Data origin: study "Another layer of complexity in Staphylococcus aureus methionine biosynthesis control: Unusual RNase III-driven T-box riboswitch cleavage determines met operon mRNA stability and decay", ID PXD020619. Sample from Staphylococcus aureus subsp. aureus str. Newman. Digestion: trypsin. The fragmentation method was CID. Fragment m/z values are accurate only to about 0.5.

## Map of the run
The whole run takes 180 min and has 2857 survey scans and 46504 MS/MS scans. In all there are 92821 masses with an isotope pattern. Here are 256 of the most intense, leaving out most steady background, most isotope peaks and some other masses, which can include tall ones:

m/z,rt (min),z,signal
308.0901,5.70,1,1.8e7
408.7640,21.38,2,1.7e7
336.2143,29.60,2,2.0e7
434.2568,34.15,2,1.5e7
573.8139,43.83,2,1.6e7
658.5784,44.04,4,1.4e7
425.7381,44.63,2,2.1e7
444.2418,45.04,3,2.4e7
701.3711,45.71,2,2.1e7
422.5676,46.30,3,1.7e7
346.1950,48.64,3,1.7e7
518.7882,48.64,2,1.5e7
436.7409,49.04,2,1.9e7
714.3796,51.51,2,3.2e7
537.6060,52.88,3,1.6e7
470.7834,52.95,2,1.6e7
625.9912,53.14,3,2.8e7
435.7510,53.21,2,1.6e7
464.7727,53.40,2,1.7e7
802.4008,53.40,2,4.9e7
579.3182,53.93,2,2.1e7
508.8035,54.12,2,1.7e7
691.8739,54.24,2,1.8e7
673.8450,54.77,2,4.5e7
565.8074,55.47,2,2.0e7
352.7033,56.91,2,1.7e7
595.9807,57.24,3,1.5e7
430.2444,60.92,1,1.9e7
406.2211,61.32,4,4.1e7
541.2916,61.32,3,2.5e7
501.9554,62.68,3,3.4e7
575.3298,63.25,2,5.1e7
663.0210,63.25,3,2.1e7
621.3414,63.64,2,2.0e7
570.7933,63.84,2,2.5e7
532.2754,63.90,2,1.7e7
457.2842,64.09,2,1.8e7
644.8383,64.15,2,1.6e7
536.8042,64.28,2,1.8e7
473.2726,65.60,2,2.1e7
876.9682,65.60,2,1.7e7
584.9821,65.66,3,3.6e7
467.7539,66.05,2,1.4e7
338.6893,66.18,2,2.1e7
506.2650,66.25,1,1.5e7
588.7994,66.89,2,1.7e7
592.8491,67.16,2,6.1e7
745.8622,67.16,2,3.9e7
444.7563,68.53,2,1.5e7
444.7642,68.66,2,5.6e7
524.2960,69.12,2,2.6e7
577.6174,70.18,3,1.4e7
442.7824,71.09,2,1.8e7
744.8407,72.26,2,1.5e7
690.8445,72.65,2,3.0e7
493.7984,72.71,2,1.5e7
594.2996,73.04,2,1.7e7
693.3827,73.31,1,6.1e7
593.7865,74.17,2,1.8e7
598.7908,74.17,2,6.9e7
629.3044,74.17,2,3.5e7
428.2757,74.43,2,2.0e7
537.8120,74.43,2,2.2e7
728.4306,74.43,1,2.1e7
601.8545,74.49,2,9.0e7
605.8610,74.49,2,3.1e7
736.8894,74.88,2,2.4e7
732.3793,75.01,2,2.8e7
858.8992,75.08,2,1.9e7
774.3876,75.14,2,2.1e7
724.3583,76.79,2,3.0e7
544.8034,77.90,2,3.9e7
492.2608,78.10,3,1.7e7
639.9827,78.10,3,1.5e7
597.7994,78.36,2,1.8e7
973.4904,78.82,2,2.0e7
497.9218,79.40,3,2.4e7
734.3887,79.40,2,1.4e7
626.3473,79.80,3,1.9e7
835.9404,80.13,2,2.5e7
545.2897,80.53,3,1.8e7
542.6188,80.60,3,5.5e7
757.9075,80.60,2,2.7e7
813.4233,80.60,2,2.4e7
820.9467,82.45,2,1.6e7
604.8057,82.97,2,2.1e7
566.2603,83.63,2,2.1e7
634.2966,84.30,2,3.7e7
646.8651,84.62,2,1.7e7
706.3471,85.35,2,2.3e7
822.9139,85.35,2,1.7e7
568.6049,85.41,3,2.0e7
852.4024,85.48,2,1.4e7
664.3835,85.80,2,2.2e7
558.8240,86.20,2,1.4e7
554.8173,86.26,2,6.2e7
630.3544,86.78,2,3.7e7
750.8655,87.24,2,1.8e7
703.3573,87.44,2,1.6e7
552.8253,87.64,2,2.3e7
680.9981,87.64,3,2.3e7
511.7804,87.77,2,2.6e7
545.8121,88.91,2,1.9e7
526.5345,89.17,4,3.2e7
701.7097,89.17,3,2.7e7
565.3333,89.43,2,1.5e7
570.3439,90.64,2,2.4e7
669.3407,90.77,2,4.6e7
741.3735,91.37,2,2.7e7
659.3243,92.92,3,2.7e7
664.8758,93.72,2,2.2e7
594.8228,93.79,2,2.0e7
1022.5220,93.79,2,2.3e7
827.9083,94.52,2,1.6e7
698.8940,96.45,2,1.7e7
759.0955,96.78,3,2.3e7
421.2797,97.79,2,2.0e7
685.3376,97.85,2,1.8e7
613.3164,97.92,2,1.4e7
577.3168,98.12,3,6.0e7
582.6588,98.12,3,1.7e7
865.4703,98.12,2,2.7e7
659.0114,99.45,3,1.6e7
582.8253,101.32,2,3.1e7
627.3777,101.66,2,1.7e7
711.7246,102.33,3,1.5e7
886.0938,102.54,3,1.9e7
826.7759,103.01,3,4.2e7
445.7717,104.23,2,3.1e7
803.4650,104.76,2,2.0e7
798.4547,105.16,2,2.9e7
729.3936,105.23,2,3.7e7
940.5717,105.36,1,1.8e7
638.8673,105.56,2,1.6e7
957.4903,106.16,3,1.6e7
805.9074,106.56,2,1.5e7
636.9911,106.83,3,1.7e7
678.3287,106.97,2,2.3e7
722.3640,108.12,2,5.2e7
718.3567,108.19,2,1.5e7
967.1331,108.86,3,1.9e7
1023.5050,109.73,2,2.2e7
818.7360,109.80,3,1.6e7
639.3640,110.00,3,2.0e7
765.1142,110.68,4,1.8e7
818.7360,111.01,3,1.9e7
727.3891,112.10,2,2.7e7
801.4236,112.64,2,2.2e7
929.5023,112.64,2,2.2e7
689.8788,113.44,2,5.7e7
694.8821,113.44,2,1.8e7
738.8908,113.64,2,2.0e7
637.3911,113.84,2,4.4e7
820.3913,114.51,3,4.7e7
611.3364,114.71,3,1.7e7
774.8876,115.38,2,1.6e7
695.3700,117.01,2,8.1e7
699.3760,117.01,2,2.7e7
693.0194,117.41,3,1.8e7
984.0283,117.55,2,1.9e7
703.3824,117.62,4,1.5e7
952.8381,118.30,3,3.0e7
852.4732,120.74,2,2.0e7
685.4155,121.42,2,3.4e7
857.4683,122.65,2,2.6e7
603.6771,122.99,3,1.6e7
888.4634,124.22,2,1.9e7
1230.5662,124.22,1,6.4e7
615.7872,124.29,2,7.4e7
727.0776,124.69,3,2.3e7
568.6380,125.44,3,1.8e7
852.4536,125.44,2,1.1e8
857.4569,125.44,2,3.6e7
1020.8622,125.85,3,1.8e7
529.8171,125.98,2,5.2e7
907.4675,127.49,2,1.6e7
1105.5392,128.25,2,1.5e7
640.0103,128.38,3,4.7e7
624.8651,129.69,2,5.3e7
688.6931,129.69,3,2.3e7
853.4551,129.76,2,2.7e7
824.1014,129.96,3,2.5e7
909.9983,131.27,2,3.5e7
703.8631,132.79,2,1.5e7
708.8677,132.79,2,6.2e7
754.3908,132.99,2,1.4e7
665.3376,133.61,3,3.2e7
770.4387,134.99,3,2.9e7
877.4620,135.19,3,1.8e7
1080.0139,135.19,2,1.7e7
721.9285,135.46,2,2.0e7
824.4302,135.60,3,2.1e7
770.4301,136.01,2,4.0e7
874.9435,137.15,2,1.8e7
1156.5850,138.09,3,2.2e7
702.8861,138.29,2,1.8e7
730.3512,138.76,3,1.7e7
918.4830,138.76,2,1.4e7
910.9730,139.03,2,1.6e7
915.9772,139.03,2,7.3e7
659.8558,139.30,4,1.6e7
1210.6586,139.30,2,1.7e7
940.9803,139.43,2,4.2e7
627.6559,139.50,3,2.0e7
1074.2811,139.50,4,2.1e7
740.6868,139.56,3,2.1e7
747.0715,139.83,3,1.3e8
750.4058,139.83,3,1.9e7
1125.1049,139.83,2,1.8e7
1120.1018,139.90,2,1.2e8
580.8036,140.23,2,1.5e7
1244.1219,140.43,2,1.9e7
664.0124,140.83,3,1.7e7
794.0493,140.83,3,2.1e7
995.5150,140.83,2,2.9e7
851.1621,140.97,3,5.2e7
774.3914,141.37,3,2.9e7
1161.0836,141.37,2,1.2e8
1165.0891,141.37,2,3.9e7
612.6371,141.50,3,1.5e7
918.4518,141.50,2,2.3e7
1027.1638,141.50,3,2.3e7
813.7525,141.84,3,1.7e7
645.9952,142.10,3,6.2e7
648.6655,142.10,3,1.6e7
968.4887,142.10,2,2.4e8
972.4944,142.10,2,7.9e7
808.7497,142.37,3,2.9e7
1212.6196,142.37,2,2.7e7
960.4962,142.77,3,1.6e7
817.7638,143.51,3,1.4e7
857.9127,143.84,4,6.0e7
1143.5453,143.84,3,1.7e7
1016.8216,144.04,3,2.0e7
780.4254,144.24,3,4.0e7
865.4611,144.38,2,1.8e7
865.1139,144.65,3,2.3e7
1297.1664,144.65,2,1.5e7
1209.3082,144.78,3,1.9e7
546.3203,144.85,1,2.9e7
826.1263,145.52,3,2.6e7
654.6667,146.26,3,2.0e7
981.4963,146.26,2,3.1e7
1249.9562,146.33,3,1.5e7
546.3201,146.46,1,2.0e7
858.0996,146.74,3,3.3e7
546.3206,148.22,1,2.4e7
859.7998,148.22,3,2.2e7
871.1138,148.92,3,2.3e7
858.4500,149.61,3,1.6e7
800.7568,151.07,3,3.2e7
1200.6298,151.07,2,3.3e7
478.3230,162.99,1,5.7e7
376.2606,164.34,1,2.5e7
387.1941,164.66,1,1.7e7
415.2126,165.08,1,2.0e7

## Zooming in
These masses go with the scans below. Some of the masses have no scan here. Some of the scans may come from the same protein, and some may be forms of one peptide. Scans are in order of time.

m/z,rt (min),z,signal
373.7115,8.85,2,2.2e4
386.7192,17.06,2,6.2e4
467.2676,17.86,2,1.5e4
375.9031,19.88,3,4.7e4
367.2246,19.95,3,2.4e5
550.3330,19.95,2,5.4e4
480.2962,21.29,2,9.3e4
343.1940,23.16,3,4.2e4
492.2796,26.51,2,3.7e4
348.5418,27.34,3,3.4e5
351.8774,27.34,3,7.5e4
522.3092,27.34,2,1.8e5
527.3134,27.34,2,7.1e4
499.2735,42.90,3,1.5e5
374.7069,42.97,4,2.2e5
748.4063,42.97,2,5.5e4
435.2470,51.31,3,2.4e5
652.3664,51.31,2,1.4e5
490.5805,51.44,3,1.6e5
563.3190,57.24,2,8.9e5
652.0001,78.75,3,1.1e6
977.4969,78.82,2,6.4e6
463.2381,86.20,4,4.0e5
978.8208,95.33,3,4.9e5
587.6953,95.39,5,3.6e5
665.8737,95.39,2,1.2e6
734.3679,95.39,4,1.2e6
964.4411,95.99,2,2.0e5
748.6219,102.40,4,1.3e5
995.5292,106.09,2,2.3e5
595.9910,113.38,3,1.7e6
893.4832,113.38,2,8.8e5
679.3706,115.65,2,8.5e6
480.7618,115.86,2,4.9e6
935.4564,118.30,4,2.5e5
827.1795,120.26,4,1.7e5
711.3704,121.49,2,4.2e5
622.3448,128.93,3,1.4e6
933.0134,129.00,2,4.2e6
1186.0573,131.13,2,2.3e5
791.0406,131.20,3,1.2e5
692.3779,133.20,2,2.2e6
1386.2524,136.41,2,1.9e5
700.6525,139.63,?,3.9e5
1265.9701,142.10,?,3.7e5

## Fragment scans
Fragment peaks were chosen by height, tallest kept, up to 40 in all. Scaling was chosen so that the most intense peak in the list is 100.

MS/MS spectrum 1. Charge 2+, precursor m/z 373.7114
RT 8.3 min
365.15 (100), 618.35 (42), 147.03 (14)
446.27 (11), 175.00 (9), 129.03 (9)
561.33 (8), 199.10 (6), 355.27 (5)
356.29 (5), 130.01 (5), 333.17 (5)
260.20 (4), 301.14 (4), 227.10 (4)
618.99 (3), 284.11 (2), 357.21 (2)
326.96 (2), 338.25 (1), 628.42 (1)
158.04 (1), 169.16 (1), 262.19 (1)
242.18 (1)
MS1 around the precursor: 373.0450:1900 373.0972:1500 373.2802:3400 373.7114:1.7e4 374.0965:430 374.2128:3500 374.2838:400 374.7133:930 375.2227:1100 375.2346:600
Best hit: KGDLASR 99%
Source protein: Large ribosomal subunit protein bL17 (rplQ, A6QJ65)
Matched peaks: 618.35 y6+ | 446.27 y4+ | 175.00 y1+ | 561.33 y5+ | 333.17 y3+ | 301.14 b3+ | 284.11 b3-NH3+ | 262.19 y2+

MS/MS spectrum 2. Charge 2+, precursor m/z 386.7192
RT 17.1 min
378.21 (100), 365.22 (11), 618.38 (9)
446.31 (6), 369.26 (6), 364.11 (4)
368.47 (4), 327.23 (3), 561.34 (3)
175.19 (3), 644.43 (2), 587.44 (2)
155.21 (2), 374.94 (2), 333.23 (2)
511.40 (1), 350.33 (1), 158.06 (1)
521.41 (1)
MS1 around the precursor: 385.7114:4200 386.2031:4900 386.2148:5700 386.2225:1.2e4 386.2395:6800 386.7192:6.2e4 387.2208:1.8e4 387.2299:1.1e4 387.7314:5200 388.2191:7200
Against scan 1, this peptide measures about 26.02 Da heavier. The peaks in common include that scan's y1+, y3+, y4+, y5+ and y6+. Moved by the same mass: scan 1's b3+ to 327.23.
Best hit: [+26.0157]-KGDLASR 85%
Source protein: Large ribosomal subunit protein bL17 (rplQ, A6QJ65)
Matched peaks: 618.38 y6+ | 446.31 y4+ | 327.23 b3+ | 561.34 y5+ | 175.19 y1+ | 155.21 b1+ | 333.23 y3+ | 511.40 b5+

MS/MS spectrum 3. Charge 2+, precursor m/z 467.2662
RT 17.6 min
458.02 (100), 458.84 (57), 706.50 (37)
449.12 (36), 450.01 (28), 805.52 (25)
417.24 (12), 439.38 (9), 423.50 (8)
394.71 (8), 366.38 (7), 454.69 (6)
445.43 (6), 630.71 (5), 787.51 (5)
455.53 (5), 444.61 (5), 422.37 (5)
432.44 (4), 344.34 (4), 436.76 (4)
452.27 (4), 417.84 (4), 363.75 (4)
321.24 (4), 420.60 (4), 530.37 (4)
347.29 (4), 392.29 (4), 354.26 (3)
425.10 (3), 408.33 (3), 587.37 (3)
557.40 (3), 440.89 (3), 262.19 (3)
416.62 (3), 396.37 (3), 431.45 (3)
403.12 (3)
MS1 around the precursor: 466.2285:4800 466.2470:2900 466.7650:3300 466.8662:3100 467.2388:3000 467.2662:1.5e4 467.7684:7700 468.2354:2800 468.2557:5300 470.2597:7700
Best hit: KVTEEISK 90%
Source protein: Multifunctional fusion protein (secDF, A0A0H3K8W4)
Matched peaks: 458.02 precursor-H2O++ | 706.50 y6+ | 805.52 y7+ | 347.29 y3+

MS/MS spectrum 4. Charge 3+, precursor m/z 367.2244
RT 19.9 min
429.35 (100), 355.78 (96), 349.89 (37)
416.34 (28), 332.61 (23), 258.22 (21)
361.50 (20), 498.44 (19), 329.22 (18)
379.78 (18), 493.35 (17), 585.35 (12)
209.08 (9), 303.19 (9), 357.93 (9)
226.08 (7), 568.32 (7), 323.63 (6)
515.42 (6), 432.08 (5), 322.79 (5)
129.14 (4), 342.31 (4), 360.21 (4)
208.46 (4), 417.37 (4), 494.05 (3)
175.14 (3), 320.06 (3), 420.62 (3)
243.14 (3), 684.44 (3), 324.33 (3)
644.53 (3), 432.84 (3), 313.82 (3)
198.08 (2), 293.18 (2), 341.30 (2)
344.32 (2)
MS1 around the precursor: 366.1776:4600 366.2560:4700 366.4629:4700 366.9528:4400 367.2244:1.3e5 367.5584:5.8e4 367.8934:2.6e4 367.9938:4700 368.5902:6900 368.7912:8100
Best hit: NKVNEVIKR 99%
Source protein: Catabolite control protein A (ccpA, P67655)
Matched peaks: 429.35 y7++ | 416.34 y3+ | 258.22 y4++ | 361.50 precursor-H2O+++ | 329.22 y8+++ | 379.78 y6++ | 493.35 y8++ | 585.35 b5+ | 303.19 y2+ | 568.32 b5-NH3+ | 515.42 y4+ | 322.79 y5++ | 342.31 b3+ | 417.37 y3+ isotope | 175.14 y1+ | 243.14 b2+ | 684.44 b6+ | 324.33 b3-H2O+ | 644.53 y5+ | 293.18 b5++

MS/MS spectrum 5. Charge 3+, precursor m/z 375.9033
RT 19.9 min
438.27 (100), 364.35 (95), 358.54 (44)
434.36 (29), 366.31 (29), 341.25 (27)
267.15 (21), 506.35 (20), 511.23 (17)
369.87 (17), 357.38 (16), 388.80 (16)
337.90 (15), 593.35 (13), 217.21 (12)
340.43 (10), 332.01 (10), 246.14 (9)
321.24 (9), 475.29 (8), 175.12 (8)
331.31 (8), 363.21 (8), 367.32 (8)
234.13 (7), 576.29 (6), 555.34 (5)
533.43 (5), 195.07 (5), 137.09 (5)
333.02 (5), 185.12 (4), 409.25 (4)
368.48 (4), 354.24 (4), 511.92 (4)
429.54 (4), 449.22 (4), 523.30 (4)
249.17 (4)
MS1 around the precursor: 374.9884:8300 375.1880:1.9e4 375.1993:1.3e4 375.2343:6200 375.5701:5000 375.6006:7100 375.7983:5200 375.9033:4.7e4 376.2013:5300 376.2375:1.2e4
Best hit: NK[+8.0142]VNEVIK[+8.0142]R[+10.0083] 99%
Source protein: Catabolite control protein A (ccpA, P67655)
Matched peaks: 438.27 y7++ | 434.36 y3+ | 267.15 y4++ | 506.35 y8++ | 388.80 y6++ | 337.90 b6-H2O++ or y8+++ | 593.35 b5+ | 332.01 y5++ | 321.24 y2+ | 234.13 b2-NH3+ | 533.43 y4+ | 185.12 y1+

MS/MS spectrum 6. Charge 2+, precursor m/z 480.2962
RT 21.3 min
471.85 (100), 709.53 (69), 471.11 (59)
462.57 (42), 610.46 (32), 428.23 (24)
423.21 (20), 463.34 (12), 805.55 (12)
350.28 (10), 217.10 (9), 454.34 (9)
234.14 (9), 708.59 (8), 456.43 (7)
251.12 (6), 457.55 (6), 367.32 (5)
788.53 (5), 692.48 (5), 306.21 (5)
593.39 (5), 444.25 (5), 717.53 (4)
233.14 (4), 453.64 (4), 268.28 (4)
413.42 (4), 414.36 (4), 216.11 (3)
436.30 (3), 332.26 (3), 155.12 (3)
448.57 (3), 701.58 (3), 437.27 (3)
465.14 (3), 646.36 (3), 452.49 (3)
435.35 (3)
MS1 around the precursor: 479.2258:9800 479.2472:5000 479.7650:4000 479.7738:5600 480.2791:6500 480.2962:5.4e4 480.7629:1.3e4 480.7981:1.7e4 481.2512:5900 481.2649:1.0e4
Relative to scan 5, this peptide measures about 166.11 Da lighter. Moved by the same mass, divided by the ion's charge: scan 5's y2+ to 155.12 (y1+ here), y3+ to 268.28 (y2+ here), y4+ to 367.32 (y3+ here), y8++ to 423.21 (y7++ here).
Best hit: NK[+8.0142]VNEVIK[+8.0142] 99%
Source protein: Catabolite control protein A (ccpA, P67655)
Matched peaks: 709.53 y6+ | 471.11 precursor-H2O++ | 610.46 y5+ | 423.21 y7++ | 805.55 b7+ | 350.28 b3+ | 234.14 b2-NH3+ | 367.32 y3+ | 788.53 b7-NH3+ | 233.14 b2-H2O+ | 268.28 y2+ | 436.30 a4+ | 332.26 b3-H2O+ | 155.12 y1+

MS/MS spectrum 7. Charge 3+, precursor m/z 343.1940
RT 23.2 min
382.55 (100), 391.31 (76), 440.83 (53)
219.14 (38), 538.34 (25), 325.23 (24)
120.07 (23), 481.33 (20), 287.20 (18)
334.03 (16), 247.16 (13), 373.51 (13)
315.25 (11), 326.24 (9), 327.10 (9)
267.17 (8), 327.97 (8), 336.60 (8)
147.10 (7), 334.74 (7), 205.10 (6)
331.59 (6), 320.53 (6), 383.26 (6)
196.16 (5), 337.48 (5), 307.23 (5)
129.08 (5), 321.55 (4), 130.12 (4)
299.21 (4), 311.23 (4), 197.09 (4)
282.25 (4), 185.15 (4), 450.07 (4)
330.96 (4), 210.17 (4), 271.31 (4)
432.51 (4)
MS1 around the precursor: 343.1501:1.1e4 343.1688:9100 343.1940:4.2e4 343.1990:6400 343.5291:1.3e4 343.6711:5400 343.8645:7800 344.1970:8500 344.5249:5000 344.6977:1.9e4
Best hit: FVQQQLHK 80%
Source protein: Rqc2 homolog RqcH (rqcH, A0A0H3K7Q0), if the peptide is right
Matched peaks: 391.31 y6++ | 440.83 y7++ | 219.14 a2+ | 120.07 immonium F | 247.16 b2+ | 267.17 y2-NH3+ | 147.10 y1+ | 129.08 y1-H2O+

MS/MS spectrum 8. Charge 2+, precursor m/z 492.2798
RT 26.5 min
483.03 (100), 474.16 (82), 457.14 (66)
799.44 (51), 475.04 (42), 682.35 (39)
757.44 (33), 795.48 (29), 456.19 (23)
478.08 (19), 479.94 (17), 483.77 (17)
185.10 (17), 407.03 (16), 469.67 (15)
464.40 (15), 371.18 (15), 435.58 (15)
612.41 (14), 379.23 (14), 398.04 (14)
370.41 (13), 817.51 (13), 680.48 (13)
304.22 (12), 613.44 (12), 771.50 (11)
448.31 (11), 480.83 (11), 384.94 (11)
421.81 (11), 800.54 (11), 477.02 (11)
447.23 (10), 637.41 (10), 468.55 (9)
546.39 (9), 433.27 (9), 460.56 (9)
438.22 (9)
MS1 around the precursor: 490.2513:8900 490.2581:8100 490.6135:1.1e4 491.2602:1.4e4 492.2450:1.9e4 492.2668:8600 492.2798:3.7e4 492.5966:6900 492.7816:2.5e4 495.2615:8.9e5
Best hit: GIIYR[+10.0083]GER[+10.0083] 95%
Source protein: Valine--tRNA ligase (valS, A6QHJ8)
Matched peaks: 483.03 precursor-H2O++ | 799.44 b7+ | 185.10 y1+ | 371.18 y3+ | 800.54 b7+ isotope | 447.23 b4+

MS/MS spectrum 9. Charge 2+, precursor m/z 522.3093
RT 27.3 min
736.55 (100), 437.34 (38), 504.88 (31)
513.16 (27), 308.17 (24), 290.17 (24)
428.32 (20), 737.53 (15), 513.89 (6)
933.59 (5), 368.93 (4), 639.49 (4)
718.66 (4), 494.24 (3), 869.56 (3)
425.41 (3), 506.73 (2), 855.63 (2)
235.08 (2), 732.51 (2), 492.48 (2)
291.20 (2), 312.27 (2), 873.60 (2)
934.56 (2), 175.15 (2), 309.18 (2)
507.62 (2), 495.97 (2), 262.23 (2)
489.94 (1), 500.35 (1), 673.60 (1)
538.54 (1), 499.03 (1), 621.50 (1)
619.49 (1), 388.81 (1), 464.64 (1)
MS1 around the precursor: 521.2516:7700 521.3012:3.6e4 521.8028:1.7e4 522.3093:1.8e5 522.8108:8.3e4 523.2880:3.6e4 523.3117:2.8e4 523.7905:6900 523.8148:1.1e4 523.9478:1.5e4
Best hit: GLHPTLIHR 99%
Source protein: Coenzyme A disulfide reductase (cdr, A6QFI1)
Matched peaks: 736.55 y6+ | 437.34 y7++ | 513.16 precursor-H2O++ | 308.17 b3+ | 290.17 b3-H2O+ | 428.32 y7-H2O++ | 737.53 y6+ isotope | 368.93 y6++ | 639.49 y5+ | 718.66 y6-H2O+ | 869.56 b8+ | 425.41 y3+ | 855.63 y7-H2O+ | 732.51 b7+ | 312.27 y2+ | 619.49 b6+

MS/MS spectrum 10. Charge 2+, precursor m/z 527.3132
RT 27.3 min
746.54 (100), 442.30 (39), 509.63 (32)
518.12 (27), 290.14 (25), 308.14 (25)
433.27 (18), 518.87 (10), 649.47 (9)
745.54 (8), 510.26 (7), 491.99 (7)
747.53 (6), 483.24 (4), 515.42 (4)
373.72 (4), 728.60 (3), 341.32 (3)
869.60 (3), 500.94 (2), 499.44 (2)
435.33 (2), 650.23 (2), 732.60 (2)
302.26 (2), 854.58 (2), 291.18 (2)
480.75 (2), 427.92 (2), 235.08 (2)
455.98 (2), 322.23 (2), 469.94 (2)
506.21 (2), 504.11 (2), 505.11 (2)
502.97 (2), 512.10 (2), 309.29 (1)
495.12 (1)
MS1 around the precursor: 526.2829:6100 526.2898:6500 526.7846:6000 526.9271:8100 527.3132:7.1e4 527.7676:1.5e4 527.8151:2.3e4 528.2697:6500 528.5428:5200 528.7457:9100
Relative to scan 9, this peptide measures about 10.01 Da heavier. Recurring here: scan 9's b3+ and b8+. Moved by the same mass, divided by the ion's charge: scan 9's y2+ to 322.23, y3+ to 435.33, y5+ to 649.47, y6+ to 746.54, y6++ to 373.72.
Best hit: GLHPTLIHR[+10.0083] 99%
Source protein: Coenzyme A disulfide reductase (cdr, A6QFI1)
Matched peaks: 746.54 y6+ | 442.30 y7++ | 518.12 precursor-H2O++ | 290.14 b3-H2O+ | 308.14 b3+ | 433.27 y7-H2O++ | 649.47 y5+ | 747.53 y6+ isotope | 373.72 y6++ | 728.60 y6-H2O+ | 869.60 b8+ | 435.33 y3+ | 322.23 y2+

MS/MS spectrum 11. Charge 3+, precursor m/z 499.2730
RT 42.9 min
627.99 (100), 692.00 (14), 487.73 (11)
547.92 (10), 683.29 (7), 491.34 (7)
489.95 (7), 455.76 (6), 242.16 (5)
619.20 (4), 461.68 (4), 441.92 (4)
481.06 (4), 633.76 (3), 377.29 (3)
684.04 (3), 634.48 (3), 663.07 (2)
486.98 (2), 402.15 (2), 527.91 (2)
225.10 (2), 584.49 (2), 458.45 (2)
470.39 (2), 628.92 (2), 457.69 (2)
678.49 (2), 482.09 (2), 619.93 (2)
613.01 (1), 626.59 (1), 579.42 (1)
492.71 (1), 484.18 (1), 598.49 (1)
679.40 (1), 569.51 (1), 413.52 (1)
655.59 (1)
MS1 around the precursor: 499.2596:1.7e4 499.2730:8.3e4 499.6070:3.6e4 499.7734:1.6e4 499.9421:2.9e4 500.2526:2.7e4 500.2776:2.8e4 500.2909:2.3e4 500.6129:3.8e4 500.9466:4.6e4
Best hit: IQC[+57.0215]IVEAEHLKR 99%
Source protein: Guanylate kinase (gmk, P65219)
Matched peaks: 627.99 y10++ | 692.00 y11++ | 547.92 y9++ | 491.34 y8++ | 242.16 b2+ | 441.92 y7++ | 377.29 y6++ | 402.15 b3+ | 225.10 b2-NH3+

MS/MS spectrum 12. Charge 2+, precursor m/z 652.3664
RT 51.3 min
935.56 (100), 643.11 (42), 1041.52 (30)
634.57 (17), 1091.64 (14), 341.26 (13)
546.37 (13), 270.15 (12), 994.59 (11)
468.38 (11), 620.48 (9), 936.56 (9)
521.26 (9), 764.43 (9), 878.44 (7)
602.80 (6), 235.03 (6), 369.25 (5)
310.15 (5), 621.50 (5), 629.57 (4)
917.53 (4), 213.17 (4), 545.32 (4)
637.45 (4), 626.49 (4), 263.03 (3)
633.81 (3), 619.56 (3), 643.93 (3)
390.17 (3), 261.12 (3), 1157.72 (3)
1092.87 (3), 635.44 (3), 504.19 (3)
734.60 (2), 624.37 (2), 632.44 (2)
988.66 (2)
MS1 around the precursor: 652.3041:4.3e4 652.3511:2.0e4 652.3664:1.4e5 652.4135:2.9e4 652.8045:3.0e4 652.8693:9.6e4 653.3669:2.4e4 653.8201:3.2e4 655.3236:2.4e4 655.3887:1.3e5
Best hit: VIGVPGDKVEYK 99%
Source protein: Signal peptidase IB (spsB, P0A070)
Matched peaks: 935.56 y8+ | 643.11 precursor-H2O++ | 1091.64 y10+ | 341.26 a4+ | 546.37 y10++ | 270.15 b3+ | 994.59 b10+ | 468.38 y8++ | 620.48 b7-H2O+ | 936.56 y8+ isotope | 521.26 y4-NH3+ | 764.43 y6-NH3+ | 602.80 y11++ | 369.25 b4+ | 310.15 y2+ | 621.50 b7-H2O+ isotope | 917.53 y8-H2O+ | 213.17 b2+ | 1157.72 b11+

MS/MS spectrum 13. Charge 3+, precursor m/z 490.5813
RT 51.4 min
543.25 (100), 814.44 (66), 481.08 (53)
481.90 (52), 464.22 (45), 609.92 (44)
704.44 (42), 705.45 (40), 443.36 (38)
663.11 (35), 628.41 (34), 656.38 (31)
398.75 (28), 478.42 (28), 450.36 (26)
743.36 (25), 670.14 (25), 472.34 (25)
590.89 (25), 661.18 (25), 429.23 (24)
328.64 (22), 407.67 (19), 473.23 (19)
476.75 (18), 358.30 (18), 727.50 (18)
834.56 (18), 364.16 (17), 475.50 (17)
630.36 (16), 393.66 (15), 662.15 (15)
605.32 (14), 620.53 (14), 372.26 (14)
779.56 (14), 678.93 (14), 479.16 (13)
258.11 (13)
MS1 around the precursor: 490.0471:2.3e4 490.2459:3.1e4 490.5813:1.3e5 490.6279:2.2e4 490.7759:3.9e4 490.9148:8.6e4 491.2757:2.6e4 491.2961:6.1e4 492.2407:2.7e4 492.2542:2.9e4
Best hit: TYHEVIAINDER[+10.0083] 75%
Source protein: Coenzyme A disulfide reductase (cdr, A6QFI1), if the peptide is right
Matched peaks: 543.25 y4+ | 814.44 b7+ | 464.22 b8++ | 656.38 y5+ | 398.75 b7-H2O++ | 743.36 b6+ | 429.23 y3+ | 407.67 b7++ | 727.50 y6+ | 364.16 y6++ | 630.36 b5+ | 372.26 b6++

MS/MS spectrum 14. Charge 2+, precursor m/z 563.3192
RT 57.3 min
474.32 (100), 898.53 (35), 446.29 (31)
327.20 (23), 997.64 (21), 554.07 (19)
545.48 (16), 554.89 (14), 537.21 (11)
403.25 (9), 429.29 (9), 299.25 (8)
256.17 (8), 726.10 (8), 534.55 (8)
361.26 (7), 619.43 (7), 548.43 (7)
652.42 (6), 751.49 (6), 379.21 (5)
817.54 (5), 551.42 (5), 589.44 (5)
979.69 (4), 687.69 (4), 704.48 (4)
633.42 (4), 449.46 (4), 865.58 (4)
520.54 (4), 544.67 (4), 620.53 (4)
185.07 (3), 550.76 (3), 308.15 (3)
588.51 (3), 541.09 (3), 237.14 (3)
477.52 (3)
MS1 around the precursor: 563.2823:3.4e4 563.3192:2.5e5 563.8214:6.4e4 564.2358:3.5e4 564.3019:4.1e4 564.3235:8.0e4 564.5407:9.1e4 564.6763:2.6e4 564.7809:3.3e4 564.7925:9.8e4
Best hit: KVFVDLYNK 99%
Source protein: Valine--tRNA ligase (valS, A6QHJ8)
Matched peaks: 474.32 b4+ | 898.53 y7+ | 997.64 y8+ | 537.21 y4+ | 652.42 y5+ | 751.49 y6+ | 589.44 b5+ | 865.58 b7+

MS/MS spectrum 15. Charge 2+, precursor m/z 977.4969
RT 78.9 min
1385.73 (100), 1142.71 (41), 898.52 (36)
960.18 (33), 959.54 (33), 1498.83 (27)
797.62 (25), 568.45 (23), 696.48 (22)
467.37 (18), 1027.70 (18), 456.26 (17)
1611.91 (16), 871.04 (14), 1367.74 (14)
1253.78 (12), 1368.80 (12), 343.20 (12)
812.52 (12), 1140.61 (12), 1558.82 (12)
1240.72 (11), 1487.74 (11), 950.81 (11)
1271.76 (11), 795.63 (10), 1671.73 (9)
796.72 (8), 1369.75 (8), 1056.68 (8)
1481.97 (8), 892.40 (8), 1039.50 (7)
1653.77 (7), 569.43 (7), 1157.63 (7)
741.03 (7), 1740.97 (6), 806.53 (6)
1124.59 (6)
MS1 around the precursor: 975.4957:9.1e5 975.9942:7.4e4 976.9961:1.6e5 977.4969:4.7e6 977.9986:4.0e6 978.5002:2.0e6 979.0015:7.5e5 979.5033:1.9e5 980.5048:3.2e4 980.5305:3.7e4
Best hit: NVEILNEDETTQTALQK[+8.0142] 99%
Source protein: Large ribosomal subunit protein bL17 (rplQ, A6QJ65)
Matched peaks: 1385.73 y12+ | 1142.71 y10+ | 898.52 y8+ | 1498.83 y13+ | 797.62 y7+ | 568.45 y5+ | 696.48 y6+ | 467.37 y4+ | 1027.70 y9+ | 456.26 b4+ | 1611.91 y14+ | 871.04 y15++ | 1367.74 y12-H2O+ | 1253.78 y11-H2O+ | 1368.80 y12-H2O+ isotope | 343.20 b3+ | 812.52 b7+ | 1140.61 b10-NH3+ | 1558.82 b14+ | 1240.72 b11-H2O+ | 1487.74 b13+ | 1271.76 y11+ | 1056.68 b9+ | 1481.97 y13-NH3+ | 1039.50 b9-NH3+ | 1653.77 b15-H2O+ | 569.43 b5+ | 1157.63 b10+ | 741.03 y13-H2O++ | 1740.97 y15+ | 806.53 y14++ | 1124.59 y10-H2O+

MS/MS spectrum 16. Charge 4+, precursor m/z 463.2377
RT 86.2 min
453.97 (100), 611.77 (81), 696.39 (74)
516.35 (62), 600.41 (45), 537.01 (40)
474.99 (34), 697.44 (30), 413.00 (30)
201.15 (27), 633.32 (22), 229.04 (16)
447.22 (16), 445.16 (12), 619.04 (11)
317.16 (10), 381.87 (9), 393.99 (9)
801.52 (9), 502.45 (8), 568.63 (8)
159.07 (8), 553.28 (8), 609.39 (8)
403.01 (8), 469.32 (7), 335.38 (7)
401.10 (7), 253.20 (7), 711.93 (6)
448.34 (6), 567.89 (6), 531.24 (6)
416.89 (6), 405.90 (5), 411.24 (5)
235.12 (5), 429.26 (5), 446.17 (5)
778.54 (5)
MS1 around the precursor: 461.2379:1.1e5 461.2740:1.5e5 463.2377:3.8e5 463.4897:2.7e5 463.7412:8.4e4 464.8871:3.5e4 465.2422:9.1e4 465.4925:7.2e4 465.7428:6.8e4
Best hit: QLWWGHQIPAWYHK 99%
Source protein: Valine--tRNA ligase (valS, A6QHJ8)
Matched peaks: 516.35 b8-H2O++ | 600.41 b10-H2O++ | 537.01 y12+++ | 474.99 y11+++ | 413.00 y10+++ | 633.32 y4+ | 447.22 y3+ | 619.04 y10++ | 317.16 y4++ | 393.99 y9+++ | 801.52 y6+ | 568.63 b13+++ | 159.07 immonium W | 609.39 b10++ | 711.93 y11++ | 448.34 y3+ isotope | 411.24 b3-NH3+ | 429.26 y3-H2O+

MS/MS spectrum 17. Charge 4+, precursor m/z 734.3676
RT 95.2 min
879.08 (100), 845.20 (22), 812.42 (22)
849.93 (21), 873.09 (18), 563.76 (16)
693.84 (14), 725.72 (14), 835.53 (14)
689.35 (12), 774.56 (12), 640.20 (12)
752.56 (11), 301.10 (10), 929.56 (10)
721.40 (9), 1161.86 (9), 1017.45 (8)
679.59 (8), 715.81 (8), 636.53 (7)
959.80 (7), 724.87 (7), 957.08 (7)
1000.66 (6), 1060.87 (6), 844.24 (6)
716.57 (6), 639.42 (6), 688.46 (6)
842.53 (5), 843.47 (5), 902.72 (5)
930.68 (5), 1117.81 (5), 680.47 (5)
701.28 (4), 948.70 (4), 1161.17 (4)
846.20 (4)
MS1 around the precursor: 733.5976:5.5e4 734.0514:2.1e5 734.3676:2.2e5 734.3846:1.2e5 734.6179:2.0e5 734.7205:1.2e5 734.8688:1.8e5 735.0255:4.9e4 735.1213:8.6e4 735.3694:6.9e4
Best hit: YHSIISNSDNDPEKEKEIFNNLLSK 99%
Source protein: Catabolite control protein A (ccpA, P67655)
Matched peaks: 879.08 y23+++ | 845.20 y14++ | 812.42 y21+++ | 849.93 y22+++ | 563.76 y14+++ | 835.53 y7+ | 774.56 y20+++ | 640.20 y16+++ | 301.10 b2+ | 929.56 b16++ | 1017.45 b9+ | 959.80 y16++ | 688.46 y6+ | 1117.81 y19++ | 701.28 b6+ | 948.70 y8+ | 1161.17 y20++

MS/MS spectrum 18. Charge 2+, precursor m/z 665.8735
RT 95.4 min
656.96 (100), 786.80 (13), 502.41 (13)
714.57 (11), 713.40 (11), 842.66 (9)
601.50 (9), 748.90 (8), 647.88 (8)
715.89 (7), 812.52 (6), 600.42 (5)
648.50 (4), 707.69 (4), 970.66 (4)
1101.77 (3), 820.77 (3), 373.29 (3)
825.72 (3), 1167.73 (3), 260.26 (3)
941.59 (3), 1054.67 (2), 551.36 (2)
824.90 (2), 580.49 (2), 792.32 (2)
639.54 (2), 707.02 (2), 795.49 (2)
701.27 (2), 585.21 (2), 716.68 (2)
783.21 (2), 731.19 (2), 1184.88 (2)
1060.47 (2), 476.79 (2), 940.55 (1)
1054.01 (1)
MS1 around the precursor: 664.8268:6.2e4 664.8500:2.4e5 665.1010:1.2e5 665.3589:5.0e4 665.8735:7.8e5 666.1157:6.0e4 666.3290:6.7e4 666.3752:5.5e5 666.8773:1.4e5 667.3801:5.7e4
Best hit: QTMQQLVEIIK 99%
Source protein: Valine--tRNA ligase (valS, A6QHJ8)
Matched peaks: 656.96 precursor-H2O++ | 502.41 y4+ | 714.57 y6+ | 713.40 b6-NH3+ | 842.66 y7+ | 601.50 y5+ | 812.52 b7-NH3+ | 600.42 b5-NH3+ | 970.66 y8+ | 1101.77 y9+ | 373.29 y3+ | 825.72 y7-NH3+ | 1167.73 b10-NH3+ | 260.26 y2+ | 941.59 b8-NH3+ | 1054.67 b9-NH3+ | 551.36 y9++ | 940.55 b8-H2O+

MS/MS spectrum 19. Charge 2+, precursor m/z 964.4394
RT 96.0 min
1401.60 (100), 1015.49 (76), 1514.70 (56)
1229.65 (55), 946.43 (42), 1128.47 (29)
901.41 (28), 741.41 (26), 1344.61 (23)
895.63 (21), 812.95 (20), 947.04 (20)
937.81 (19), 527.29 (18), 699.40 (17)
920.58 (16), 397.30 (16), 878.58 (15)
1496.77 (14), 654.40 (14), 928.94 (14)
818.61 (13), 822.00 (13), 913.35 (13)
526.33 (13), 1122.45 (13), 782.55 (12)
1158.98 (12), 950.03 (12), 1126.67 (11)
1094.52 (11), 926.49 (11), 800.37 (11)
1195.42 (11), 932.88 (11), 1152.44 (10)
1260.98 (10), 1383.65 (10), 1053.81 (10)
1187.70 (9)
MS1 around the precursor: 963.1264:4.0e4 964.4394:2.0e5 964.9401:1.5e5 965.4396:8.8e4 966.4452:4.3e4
Best hit: N[+0.9840]GLQLGDTLNC[+57.0215]SGAESYK 99%
Source protein: Catabolite control protein A (ccpA, P67655)
Matched peaks: 1401.60 y13+ | 1015.49 y9+ | 1514.70 y14+ | 1229.65 y11+ | 1128.47 y10+ | 901.41 y8+ | 741.41 y7+ | 1344.61 y12+ | 812.95 y15-H2O++ | 527.29 b5+ | 699.40 b7+ | 397.30 y3+ | 878.58 y16++ | 1496.77 y14-H2O+ | 654.40 y6+ | 822.00 y15++ | 526.33 y4+ | 782.55 b8-H2O+ | 800.37 b8+ | 1383.65 y13-H2O+ | 1187.70 b11+

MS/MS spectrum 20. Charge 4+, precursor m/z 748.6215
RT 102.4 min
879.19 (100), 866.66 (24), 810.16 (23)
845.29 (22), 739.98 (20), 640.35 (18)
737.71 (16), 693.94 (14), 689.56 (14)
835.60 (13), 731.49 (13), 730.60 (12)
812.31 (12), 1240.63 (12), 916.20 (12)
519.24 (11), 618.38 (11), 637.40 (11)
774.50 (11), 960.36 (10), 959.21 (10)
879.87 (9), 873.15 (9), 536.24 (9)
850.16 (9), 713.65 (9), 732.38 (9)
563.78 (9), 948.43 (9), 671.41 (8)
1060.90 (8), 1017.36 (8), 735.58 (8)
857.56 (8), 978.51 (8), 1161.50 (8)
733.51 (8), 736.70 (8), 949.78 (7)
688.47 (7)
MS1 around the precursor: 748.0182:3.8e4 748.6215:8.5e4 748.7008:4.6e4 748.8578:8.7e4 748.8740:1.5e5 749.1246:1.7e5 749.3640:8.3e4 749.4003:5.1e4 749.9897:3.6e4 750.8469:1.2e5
Against scan 17, this peptide measures about 57.02 Da heavier. Recurring here: that scan's y8+, y14++, y14+++, y16+++, y20++, y20+++, y21+++ and y23+++.
Best hit: [+57.0215]-YHSIISNSDNDPEKEKEIFNNLLSK 55% / YH[+57.0215]SIISNSDNDPEKEKEIFNNLLSK 5%
Source protein: Catabolite control protein A (ccpA, P67655), if the peptide is right
Matched peaks (top candidate): 879.19 y23+++ | 845.29 y14++ | 640.35 y16+++ | 835.60 y7+ | 812.31 y21+++ | 774.50 y20+++ | 563.78 y14+++ | 948.43 y8+ | 671.41 b5+ or y6-NH3+ | 1060.90 y18++ | 1017.36 y17++ | 1161.50 y20++ | 688.47 y6+

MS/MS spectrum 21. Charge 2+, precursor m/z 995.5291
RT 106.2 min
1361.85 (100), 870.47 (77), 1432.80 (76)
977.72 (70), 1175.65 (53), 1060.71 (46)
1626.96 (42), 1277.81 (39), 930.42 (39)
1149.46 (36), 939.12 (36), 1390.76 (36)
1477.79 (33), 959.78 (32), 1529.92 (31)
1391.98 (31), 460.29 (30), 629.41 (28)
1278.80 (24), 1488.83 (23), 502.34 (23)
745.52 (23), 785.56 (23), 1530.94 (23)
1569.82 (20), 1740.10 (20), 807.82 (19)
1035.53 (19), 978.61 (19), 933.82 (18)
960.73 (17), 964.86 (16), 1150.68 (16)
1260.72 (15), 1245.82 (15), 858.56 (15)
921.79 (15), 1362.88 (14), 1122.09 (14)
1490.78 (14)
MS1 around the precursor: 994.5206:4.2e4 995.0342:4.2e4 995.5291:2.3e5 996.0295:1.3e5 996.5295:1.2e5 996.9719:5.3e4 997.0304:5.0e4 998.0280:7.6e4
Best hit: LHLGHAWDTTLQDIITR 99%
Source protein: Valine--tRNA ligase (valS, A6QHJ8)
Matched peaks: 1361.85 y11+ | 870.47 y15++ | 1432.80 y12+ | 1175.65 y10+ | 1060.71 y9+ | 1626.96 y14+ | 930.42 b8+ | 939.12 y16++ | 959.78 y8+ | 629.41 b6+ | 1488.83 b13+ | 502.34 y4+ | 745.52 y6+ | 785.56 y13++ | 1569.82 y13+ | 1740.10 y15+ | 960.73 y8+ isotope | 1245.82 b11+ | 858.56 y7+ | 1362.88 y11+ isotope

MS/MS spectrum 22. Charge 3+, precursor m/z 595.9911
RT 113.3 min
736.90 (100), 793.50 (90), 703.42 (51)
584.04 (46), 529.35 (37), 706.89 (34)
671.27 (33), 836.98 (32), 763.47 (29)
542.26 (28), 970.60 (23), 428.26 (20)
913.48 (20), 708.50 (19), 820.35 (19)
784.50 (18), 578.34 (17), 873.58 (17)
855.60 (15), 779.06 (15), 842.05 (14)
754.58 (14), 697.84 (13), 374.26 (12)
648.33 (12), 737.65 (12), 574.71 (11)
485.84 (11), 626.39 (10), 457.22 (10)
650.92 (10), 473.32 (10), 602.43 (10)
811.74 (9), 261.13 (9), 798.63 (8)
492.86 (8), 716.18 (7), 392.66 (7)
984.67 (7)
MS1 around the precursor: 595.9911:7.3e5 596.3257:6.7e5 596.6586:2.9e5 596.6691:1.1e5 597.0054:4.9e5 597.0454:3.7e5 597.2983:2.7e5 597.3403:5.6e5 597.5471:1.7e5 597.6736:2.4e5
Best hit: KAQEDVLEGLTEVLNK 99%
Source protein: Catabolite control protein A (ccpA, P67655)
Matched peaks: 703.42 y6+ | 584.04 b11-H2O++ | 706.89 b13++ | 671.27 b6+ | 763.47 b14++ | 542.26 b10++ | 970.60 b9+ | 913.48 b8+ | 820.35 b15++ or y15-H2O++ | 784.50 b7+ | 873.58 y8+ | 754.58 b14-H2O++ | 697.84 b13-H2O++ | 374.26 y3+ | 648.33 b12-H2O++ | 485.84 b9++ | 457.22 b4+ or b8++ | 473.32 y4+ | 602.43 y5+ | 261.13 y2+ | 798.63 y7-H2O+ | 492.86 y9-H2O++ | 392.66 b7++ | 984.67 y9-H2O+

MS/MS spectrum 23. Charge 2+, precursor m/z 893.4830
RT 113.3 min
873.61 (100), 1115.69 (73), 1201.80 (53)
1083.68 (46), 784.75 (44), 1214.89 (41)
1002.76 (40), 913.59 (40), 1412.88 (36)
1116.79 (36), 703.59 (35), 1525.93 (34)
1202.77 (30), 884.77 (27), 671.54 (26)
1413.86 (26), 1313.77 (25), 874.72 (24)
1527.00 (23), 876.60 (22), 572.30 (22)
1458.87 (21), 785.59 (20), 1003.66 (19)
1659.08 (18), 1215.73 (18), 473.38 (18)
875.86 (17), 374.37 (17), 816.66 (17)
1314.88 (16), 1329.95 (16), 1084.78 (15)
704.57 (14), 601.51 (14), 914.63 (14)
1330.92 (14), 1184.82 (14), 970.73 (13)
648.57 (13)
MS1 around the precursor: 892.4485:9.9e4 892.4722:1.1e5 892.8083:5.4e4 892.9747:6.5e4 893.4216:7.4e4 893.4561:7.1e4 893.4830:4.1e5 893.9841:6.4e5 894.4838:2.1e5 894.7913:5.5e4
Same neutral mass as scan 22, in a different charge state and at about the same time. Shared peaks include that scan's b6+, b7+, b8+, b9+, y3+, y4+, y6+ and y8+.
Best hit: KAQEDVLEGLTEVLNK 99%
Source protein: Catabolite control protein A (ccpA, P67655)
Matched peaks: 873.61 y8+ | 1115.69 y10+ | 1083.68 b10+ | 784.75 b7+ | 1214.89 y11+ | 1002.76 y9+ | 913.59 b8+ | 1412.88 b13+ | 1116.79 y10+ isotope | 703.59 y6+ | 1525.93 b14+ | 884.77 precursor-H2O++ | 671.54 b6+ | 1413.86 b13+ isotope | 1313.77 b12+ | 874.72 y8+ isotope | 1527.00 b14+ isotope | 572.30 b5+ | 1458.87 y13+ | 785.59 b7+ isotope | 1003.66 y9+ isotope | 1215.73 y11+ isotope | 473.38 y4+ | 374.37 y3+ | 816.66 y7+ | 1314.88 b12+ isotope | 1329.95 y12+ | 1084.78 b10+ isotope | 704.57 y6+ isotope | 914.63 b8+ isotope | 1330.92 y12+ isotope | 1184.82 b11+ | 970.73 b9+

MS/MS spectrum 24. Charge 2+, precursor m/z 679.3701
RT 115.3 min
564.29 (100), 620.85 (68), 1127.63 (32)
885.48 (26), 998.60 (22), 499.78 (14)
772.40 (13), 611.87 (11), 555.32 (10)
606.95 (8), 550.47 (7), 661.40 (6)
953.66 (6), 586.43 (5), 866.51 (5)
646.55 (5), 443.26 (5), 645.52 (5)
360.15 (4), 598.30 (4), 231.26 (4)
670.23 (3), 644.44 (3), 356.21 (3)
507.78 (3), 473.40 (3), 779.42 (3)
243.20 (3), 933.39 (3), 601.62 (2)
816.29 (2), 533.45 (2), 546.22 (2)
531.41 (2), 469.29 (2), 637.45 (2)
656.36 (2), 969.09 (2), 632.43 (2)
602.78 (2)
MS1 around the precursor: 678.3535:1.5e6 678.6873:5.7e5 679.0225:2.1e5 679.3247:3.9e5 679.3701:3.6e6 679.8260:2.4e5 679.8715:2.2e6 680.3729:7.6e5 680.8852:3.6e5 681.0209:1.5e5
Best hit: RGDGAESVIIELV 99%
Source protein: Large ribosomal subunit protein bL17 (rplQ, A6QJ65)
Matched peaks: 564.29 b11++ | 620.85 b12++ | 1127.63 b11+ | 885.48 b9+ | 998.60 b10+ | 499.78 b10++ | 772.40 b8+ | 611.87 b12-H2O++ | 555.32 b11-H2O++ | 586.43 y5+ | 360.15 y3+ | 231.26 y2+ | 473.40 y4+ | 656.36 b7-NH3+

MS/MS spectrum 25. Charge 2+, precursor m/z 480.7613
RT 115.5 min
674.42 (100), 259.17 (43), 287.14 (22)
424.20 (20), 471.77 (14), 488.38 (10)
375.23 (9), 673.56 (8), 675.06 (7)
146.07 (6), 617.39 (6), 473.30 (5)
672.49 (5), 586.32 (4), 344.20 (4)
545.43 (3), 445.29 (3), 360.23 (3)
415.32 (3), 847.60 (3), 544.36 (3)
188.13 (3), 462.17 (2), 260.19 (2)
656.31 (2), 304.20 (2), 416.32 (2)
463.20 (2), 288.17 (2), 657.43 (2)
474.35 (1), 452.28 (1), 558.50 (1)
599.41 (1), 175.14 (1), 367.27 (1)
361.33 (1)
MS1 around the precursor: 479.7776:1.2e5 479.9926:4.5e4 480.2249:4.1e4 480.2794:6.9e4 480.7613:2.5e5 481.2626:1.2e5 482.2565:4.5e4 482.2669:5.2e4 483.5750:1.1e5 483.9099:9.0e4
Best hit: unassigned

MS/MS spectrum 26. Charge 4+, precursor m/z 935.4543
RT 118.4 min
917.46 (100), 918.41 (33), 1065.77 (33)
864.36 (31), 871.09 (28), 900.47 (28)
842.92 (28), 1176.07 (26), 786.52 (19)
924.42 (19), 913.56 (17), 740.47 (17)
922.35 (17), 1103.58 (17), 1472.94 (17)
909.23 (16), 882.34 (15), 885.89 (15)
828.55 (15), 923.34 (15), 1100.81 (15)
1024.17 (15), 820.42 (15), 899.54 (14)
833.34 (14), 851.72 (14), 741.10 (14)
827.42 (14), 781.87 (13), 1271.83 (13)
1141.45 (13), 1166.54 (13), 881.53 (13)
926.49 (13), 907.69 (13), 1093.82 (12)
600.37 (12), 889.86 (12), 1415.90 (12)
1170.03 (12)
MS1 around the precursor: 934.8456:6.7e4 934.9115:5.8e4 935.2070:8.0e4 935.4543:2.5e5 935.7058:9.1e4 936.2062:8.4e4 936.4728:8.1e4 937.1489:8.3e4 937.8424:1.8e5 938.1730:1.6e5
Best hit: no reliable match

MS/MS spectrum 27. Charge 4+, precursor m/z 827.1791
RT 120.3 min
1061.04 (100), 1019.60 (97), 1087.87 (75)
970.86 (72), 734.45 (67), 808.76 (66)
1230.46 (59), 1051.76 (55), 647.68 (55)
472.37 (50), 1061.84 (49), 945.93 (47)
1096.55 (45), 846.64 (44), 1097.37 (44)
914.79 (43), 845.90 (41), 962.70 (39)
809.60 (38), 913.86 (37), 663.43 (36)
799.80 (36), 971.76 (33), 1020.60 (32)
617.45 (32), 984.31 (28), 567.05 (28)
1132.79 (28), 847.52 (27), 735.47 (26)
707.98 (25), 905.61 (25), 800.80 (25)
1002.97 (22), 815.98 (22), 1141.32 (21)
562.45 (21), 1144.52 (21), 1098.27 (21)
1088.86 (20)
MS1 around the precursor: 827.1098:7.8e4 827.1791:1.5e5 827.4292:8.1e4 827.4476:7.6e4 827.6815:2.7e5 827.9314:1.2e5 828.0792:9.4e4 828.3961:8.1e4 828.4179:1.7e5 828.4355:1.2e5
Best hit: [+26.0157]-KGFIPVNDKFETNVPNIYAIGDIATSHYR 75%
Source protein: Coenzyme A disulfide reductase (cdr, A6QFI1), if the peptide is right
Matched peaks: 1019.60 y9+ | 1087.87 b19++ | 970.86 b17++ | 734.45 y6+ | 808.76 b14++ | 1230.46 b22++ | 647.68 b17+++ | 472.37 b4+ | 945.93 y25+++ | 845.90 y15++ | 962.70 y8+ | 663.43 y5+ | 1020.60 y9+ isotope | 567.05 y10++ | 1132.79 y10+ or y20-NH3++ | 847.52 y7+ | 735.47 y6+ isotope | 1002.97 y18++ | 1141.32 y20++ | 562.45 y4+ | 1144.52 b20++

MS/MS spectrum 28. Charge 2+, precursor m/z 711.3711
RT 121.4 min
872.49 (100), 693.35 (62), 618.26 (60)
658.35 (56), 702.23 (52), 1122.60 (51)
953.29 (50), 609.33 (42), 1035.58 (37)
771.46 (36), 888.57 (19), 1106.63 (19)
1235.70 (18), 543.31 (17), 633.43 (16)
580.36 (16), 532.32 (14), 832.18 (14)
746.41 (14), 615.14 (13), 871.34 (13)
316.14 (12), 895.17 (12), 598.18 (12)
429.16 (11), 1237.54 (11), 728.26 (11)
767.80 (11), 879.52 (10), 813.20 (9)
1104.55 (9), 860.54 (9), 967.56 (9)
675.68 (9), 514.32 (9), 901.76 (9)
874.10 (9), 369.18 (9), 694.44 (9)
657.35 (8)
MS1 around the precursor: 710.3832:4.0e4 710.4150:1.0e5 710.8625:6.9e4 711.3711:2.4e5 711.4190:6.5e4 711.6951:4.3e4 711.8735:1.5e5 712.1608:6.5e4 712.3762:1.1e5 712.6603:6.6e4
Best hit: SVLSYTLDNIMR[+10.0083] 99%
Source protein: Valine--tRNA ligase (valS, A6QHJ8)
Matched peaks: 872.49 y7+ | 618.26 y10++ | 658.35 y5+ | 702.23 precursor-H2O++ | 1122.60 y9+ | 609.33 y10-H2O++ | 1035.58 y8+ | 771.46 y6+ | 1106.63 b10+ | 1235.70 y10+ | 543.31 y4+ | 633.43 b6-H2O+ | 532.32 b5-H2O+ | 746.41 b7-H2O+ | 316.14 y2+ | 429.16 y3+ | 1237.54 b11+ | 879.52 b8+ | 1104.55 y9-H2O+ | 369.18 b4-H2O+

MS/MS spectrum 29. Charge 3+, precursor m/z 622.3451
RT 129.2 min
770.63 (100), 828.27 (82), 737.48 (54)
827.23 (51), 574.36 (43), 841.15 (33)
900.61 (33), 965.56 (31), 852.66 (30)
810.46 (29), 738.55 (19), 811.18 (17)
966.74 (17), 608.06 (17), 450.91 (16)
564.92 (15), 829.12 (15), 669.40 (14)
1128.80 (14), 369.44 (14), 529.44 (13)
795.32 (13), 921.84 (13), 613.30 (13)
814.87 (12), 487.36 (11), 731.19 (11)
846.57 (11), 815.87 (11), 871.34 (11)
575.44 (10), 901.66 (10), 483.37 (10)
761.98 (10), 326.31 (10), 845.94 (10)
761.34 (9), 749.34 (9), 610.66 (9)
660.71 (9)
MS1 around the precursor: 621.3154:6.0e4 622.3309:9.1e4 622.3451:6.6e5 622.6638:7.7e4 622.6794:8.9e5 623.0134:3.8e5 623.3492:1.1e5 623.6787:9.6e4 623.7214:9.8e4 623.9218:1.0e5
Best hit: VIIPDISNIYYSQLAR 99%
Source protein: Catabolite control protein A (ccpA, P67655)
Matched peaks: 770.63 y13++ | 737.48 y6+ | 827.23 y14++ | 574.36 y5+ | 900.61 y7+ | 965.56 b9+ | 852.66 b8+ | 810.46 b14++ | 966.74 b9+ isotope | 608.06 y10++ | 450.91 y7++ | 1128.80 b10+ | 369.44 y6++ | 487.36 y4+ | 575.44 y5+ isotope | 901.66 y7+ isotope | 483.37 b9++ | 326.31 b3+ | 845.94 b15++

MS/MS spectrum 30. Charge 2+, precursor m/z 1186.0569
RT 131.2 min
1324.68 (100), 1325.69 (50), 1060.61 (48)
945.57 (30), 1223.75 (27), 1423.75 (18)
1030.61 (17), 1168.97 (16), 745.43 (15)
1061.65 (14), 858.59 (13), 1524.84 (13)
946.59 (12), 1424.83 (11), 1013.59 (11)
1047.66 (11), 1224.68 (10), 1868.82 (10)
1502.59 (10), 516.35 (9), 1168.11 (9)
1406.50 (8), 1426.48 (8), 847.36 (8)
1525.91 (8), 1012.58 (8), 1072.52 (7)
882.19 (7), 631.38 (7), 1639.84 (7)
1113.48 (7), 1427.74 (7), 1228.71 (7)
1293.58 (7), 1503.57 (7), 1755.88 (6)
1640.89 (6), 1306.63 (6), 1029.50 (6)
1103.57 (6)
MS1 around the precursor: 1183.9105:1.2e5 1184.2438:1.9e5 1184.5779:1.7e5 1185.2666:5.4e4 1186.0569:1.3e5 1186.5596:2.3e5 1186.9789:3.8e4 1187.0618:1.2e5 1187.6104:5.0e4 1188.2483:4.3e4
Best hit: LNQFNDDTVTYDSLNDLLDR 99%
Source protein: Rqc2 homolog RqcH (rqcH, A0A0H3K7Q0)
Matched peaks: 1324.68 y11+ | 1325.69 y11+ isotope | 1060.61 y9+ | 945.57 y8+ | 1223.75 y10+ | 1423.75 y12+ | 1030.61 b9-NH3+ | 745.43 y6+ | 1061.65 y9+ isotope | 858.59 y7+ | 1524.84 y13+ | 946.59 y8+ isotope | 1424.83 y12+ isotope | 1047.66 b9+ | 1224.68 y10+ isotope | 1868.82 y16+ | 516.35 y4+ | 847.36 b7+ | 1525.91 y13+ isotope | 1072.52 y18++ | 631.38 y5+ | 1639.84 y14+ | 1293.58 b11-H2O+ | 1640.89 y14+ isotope | 1306.63 y11-H2O+ | 1029.50 b9-H2O+

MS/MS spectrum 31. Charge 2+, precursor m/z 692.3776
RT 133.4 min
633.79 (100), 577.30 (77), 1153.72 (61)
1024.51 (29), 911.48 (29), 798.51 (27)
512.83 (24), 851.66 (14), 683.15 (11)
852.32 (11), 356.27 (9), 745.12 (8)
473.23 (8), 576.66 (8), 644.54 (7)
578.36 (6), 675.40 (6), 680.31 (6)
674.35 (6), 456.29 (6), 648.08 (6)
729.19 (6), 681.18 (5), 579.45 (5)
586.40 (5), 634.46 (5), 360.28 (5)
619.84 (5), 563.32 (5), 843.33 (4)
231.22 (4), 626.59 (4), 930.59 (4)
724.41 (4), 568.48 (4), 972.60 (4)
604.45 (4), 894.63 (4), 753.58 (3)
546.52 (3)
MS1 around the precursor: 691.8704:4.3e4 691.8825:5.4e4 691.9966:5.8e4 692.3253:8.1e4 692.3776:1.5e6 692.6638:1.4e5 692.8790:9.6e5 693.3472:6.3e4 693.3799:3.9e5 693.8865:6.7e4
Against scan 24, the neutral mass is about 26.02 Da heavier. Recurring here: that scan's y2+, y3+, y4+ and y5+. Moved by the same mass, divided by the ion's charge: that scan's b8+ to 798.51, b9+ to 911.48, b10+ to 1024.51, b10++ to 512.83, b11+ to 1153.72.
Best hit: [+26.0157]-RGDGAESVIIELV 60%
Source protein: Large ribosomal subunit protein bL17 (rplQ, A6QJ65), if the peptide is right
Matched peaks: 633.79 b12++ | 577.30 b11++ | 1153.72 b11+ | 1024.51 b10+ | 911.48 b9+ | 798.51 b8+ | 512.83 b10++ | 683.15 precursor-H2O++ | 473.23 y4+ | 586.40 y5+ | 360.28 y3+ | 231.22 y2+ | 972.60 y9+ | 894.63 b9-NH3+

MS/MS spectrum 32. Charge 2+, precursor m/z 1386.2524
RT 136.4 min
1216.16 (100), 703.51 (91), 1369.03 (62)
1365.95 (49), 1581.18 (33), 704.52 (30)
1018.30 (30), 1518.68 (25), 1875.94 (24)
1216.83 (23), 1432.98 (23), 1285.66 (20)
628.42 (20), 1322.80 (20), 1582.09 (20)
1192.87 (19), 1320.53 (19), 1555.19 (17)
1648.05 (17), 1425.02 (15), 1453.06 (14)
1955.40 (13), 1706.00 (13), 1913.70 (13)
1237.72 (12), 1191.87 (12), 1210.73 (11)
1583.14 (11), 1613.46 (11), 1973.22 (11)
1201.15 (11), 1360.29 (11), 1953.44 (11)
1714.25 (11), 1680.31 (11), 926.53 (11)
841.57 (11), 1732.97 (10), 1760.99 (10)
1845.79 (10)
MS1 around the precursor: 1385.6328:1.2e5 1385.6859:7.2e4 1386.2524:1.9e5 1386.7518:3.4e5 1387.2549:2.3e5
Best hit: LVEMVRPQLSSVIQPLYDIGAVGMR 60%
Source protein: Catabolite control protein A (ccpA, P67655), if the peptide is right
Matched peaks: 703.51 y7+ | 1581.18 b14+ | 704.52 y7+ isotope | 1432.98 y13+ | 1322.80 b12-NH3+ | 1582.09 b14+ isotope | 1425.02 a13+ | 1453.06 b13+ | 1706.00 y16+ | 1191.87 y11+

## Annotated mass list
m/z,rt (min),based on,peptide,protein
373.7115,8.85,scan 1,KGDLASR,rplQ
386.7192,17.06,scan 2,[+26.0157]-KGDLASR,rplQ
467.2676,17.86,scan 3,KVTEEISK,secDF
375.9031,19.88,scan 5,NK[+8.0142]VNEVIK[+8.0142]R[+10.0083],ccpA
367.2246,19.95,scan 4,NKVNEVIKR,ccpA
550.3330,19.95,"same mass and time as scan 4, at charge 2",NKVNEVIKR,ccpA
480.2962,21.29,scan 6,NK[+8.0142]VNEVIK[+8.0142],ccpA
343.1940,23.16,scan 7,FVQQQLHK (uncertain),"rqcH, if the peptide is right"
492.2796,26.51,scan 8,GIIYR[+10.0083]GER[+10.0083],valS
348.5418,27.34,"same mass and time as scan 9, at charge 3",GLHPTLIHR,cdr
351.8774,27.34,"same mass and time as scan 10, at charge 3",GLHPTLIHR[+10.0083],cdr
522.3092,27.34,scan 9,GLHPTLIHR,cdr
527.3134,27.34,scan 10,GLHPTLIHR[+10.0083],cdr
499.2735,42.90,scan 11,IQC[+57.0215]IVEAEHLKR,gmk
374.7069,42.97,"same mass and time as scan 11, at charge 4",IQC[+57.0215]IVEAEHLKR,gmk
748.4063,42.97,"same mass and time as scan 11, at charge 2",IQC[+57.0215]IVEAEHLKR,gmk
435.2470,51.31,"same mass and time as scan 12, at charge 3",VIGVPGDKVEYK,spsB
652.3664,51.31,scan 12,VIGVPGDKVEYK,spsB
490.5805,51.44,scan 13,TYHEVIAINDER[+10.0083] (uncertain),"cdr, if the peptide is right"
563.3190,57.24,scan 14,KVFVDLYNK,valS
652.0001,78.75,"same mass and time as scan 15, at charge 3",NVEILNEDETTQTALQK[+8.0142],rplQ
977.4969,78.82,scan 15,NVEILNEDETTQTALQK[+8.0142],rplQ
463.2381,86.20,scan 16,QLWWGHQIPAWYHK,valS
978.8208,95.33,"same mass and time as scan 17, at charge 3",YHSIISNSDNDPEKEKEIFNNLLSK,ccpA
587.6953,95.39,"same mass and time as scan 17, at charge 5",YHSIISNSDNDPEKEKEIFNNLLSK,ccpA
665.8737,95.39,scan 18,QTMQQLVEIIK,valS
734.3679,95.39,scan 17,YHSIISNSDNDPEKEKEIFNNLLSK,ccpA
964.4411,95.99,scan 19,N[+0.9840]GLQLGDTLNC[+57.0215]SGAESYK,ccpA
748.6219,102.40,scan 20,[+57.0215]-YHSIISNSDNDPEKEKEIFNNLLSK (uncertain),"ccpA, if the peptide is right"
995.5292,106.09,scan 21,LHLGHAWDTTLQDIITR,valS
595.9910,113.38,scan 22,KAQEDVLEGLTEVLNK,ccpA
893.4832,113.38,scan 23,KAQEDVLEGLTEVLNK,ccpA
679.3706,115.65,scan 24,RGDGAESVIIELV,rplQ
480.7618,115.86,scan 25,unlabelled,-
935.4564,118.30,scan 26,unlabelled,-
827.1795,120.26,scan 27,[+26.0157]-KGFIPVNDKFETNVPNIYAIGDIATSHYR (uncertain),"cdr, if the peptide is right"
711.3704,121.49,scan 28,SVLSYTLDNIMR[+10.0083],valS
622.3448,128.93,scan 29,VIIPDISNIYYSQLAR,ccpA
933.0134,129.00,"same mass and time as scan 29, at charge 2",VIIPDISNIYYSQLAR,ccpA
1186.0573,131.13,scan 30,LNQFNDDTVTYDSLNDLLDR,rqcH
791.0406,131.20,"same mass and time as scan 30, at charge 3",LNQFNDDTVTYDSLNDLLDR,rqcH
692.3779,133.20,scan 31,[+26.0157]-RGDGAESVIIELV (uncertain),"rplQ, if the peptide is right"
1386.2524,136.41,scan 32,LVEMVRPQLSSVIQPLYDIGAVGMR (uncertain),"ccpA, if the peptide is right"
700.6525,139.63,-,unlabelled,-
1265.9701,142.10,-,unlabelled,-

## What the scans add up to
- Scans 1, 2, 15 and 24: 3 peptides of Large ribosomal subunit protein bL17 (rplQ, A6QJ65). These scans cover residues 53-59, 68-84 and 110-122 of its 122 residues. Scan 31 may belong here too.
- Scans 4, 5, 6, 17, 19, 22, 23 and 29: 6 peptides of Catabolite control protein A (ccpA, P67655). These scans cover residues 35-43, 65-80, 91-115 and 190-223 of its 329 residues. Scans 20 and 32 may belong here too.
- Scans 8, 14, 16, 18, 21 and 28: 6 peptides of Valine--tRNA ligase (valS, A6QHJ8). These scans cover residues 50-66, 156-172, 406-419, 667-678 and 721-731 of its 876 residues.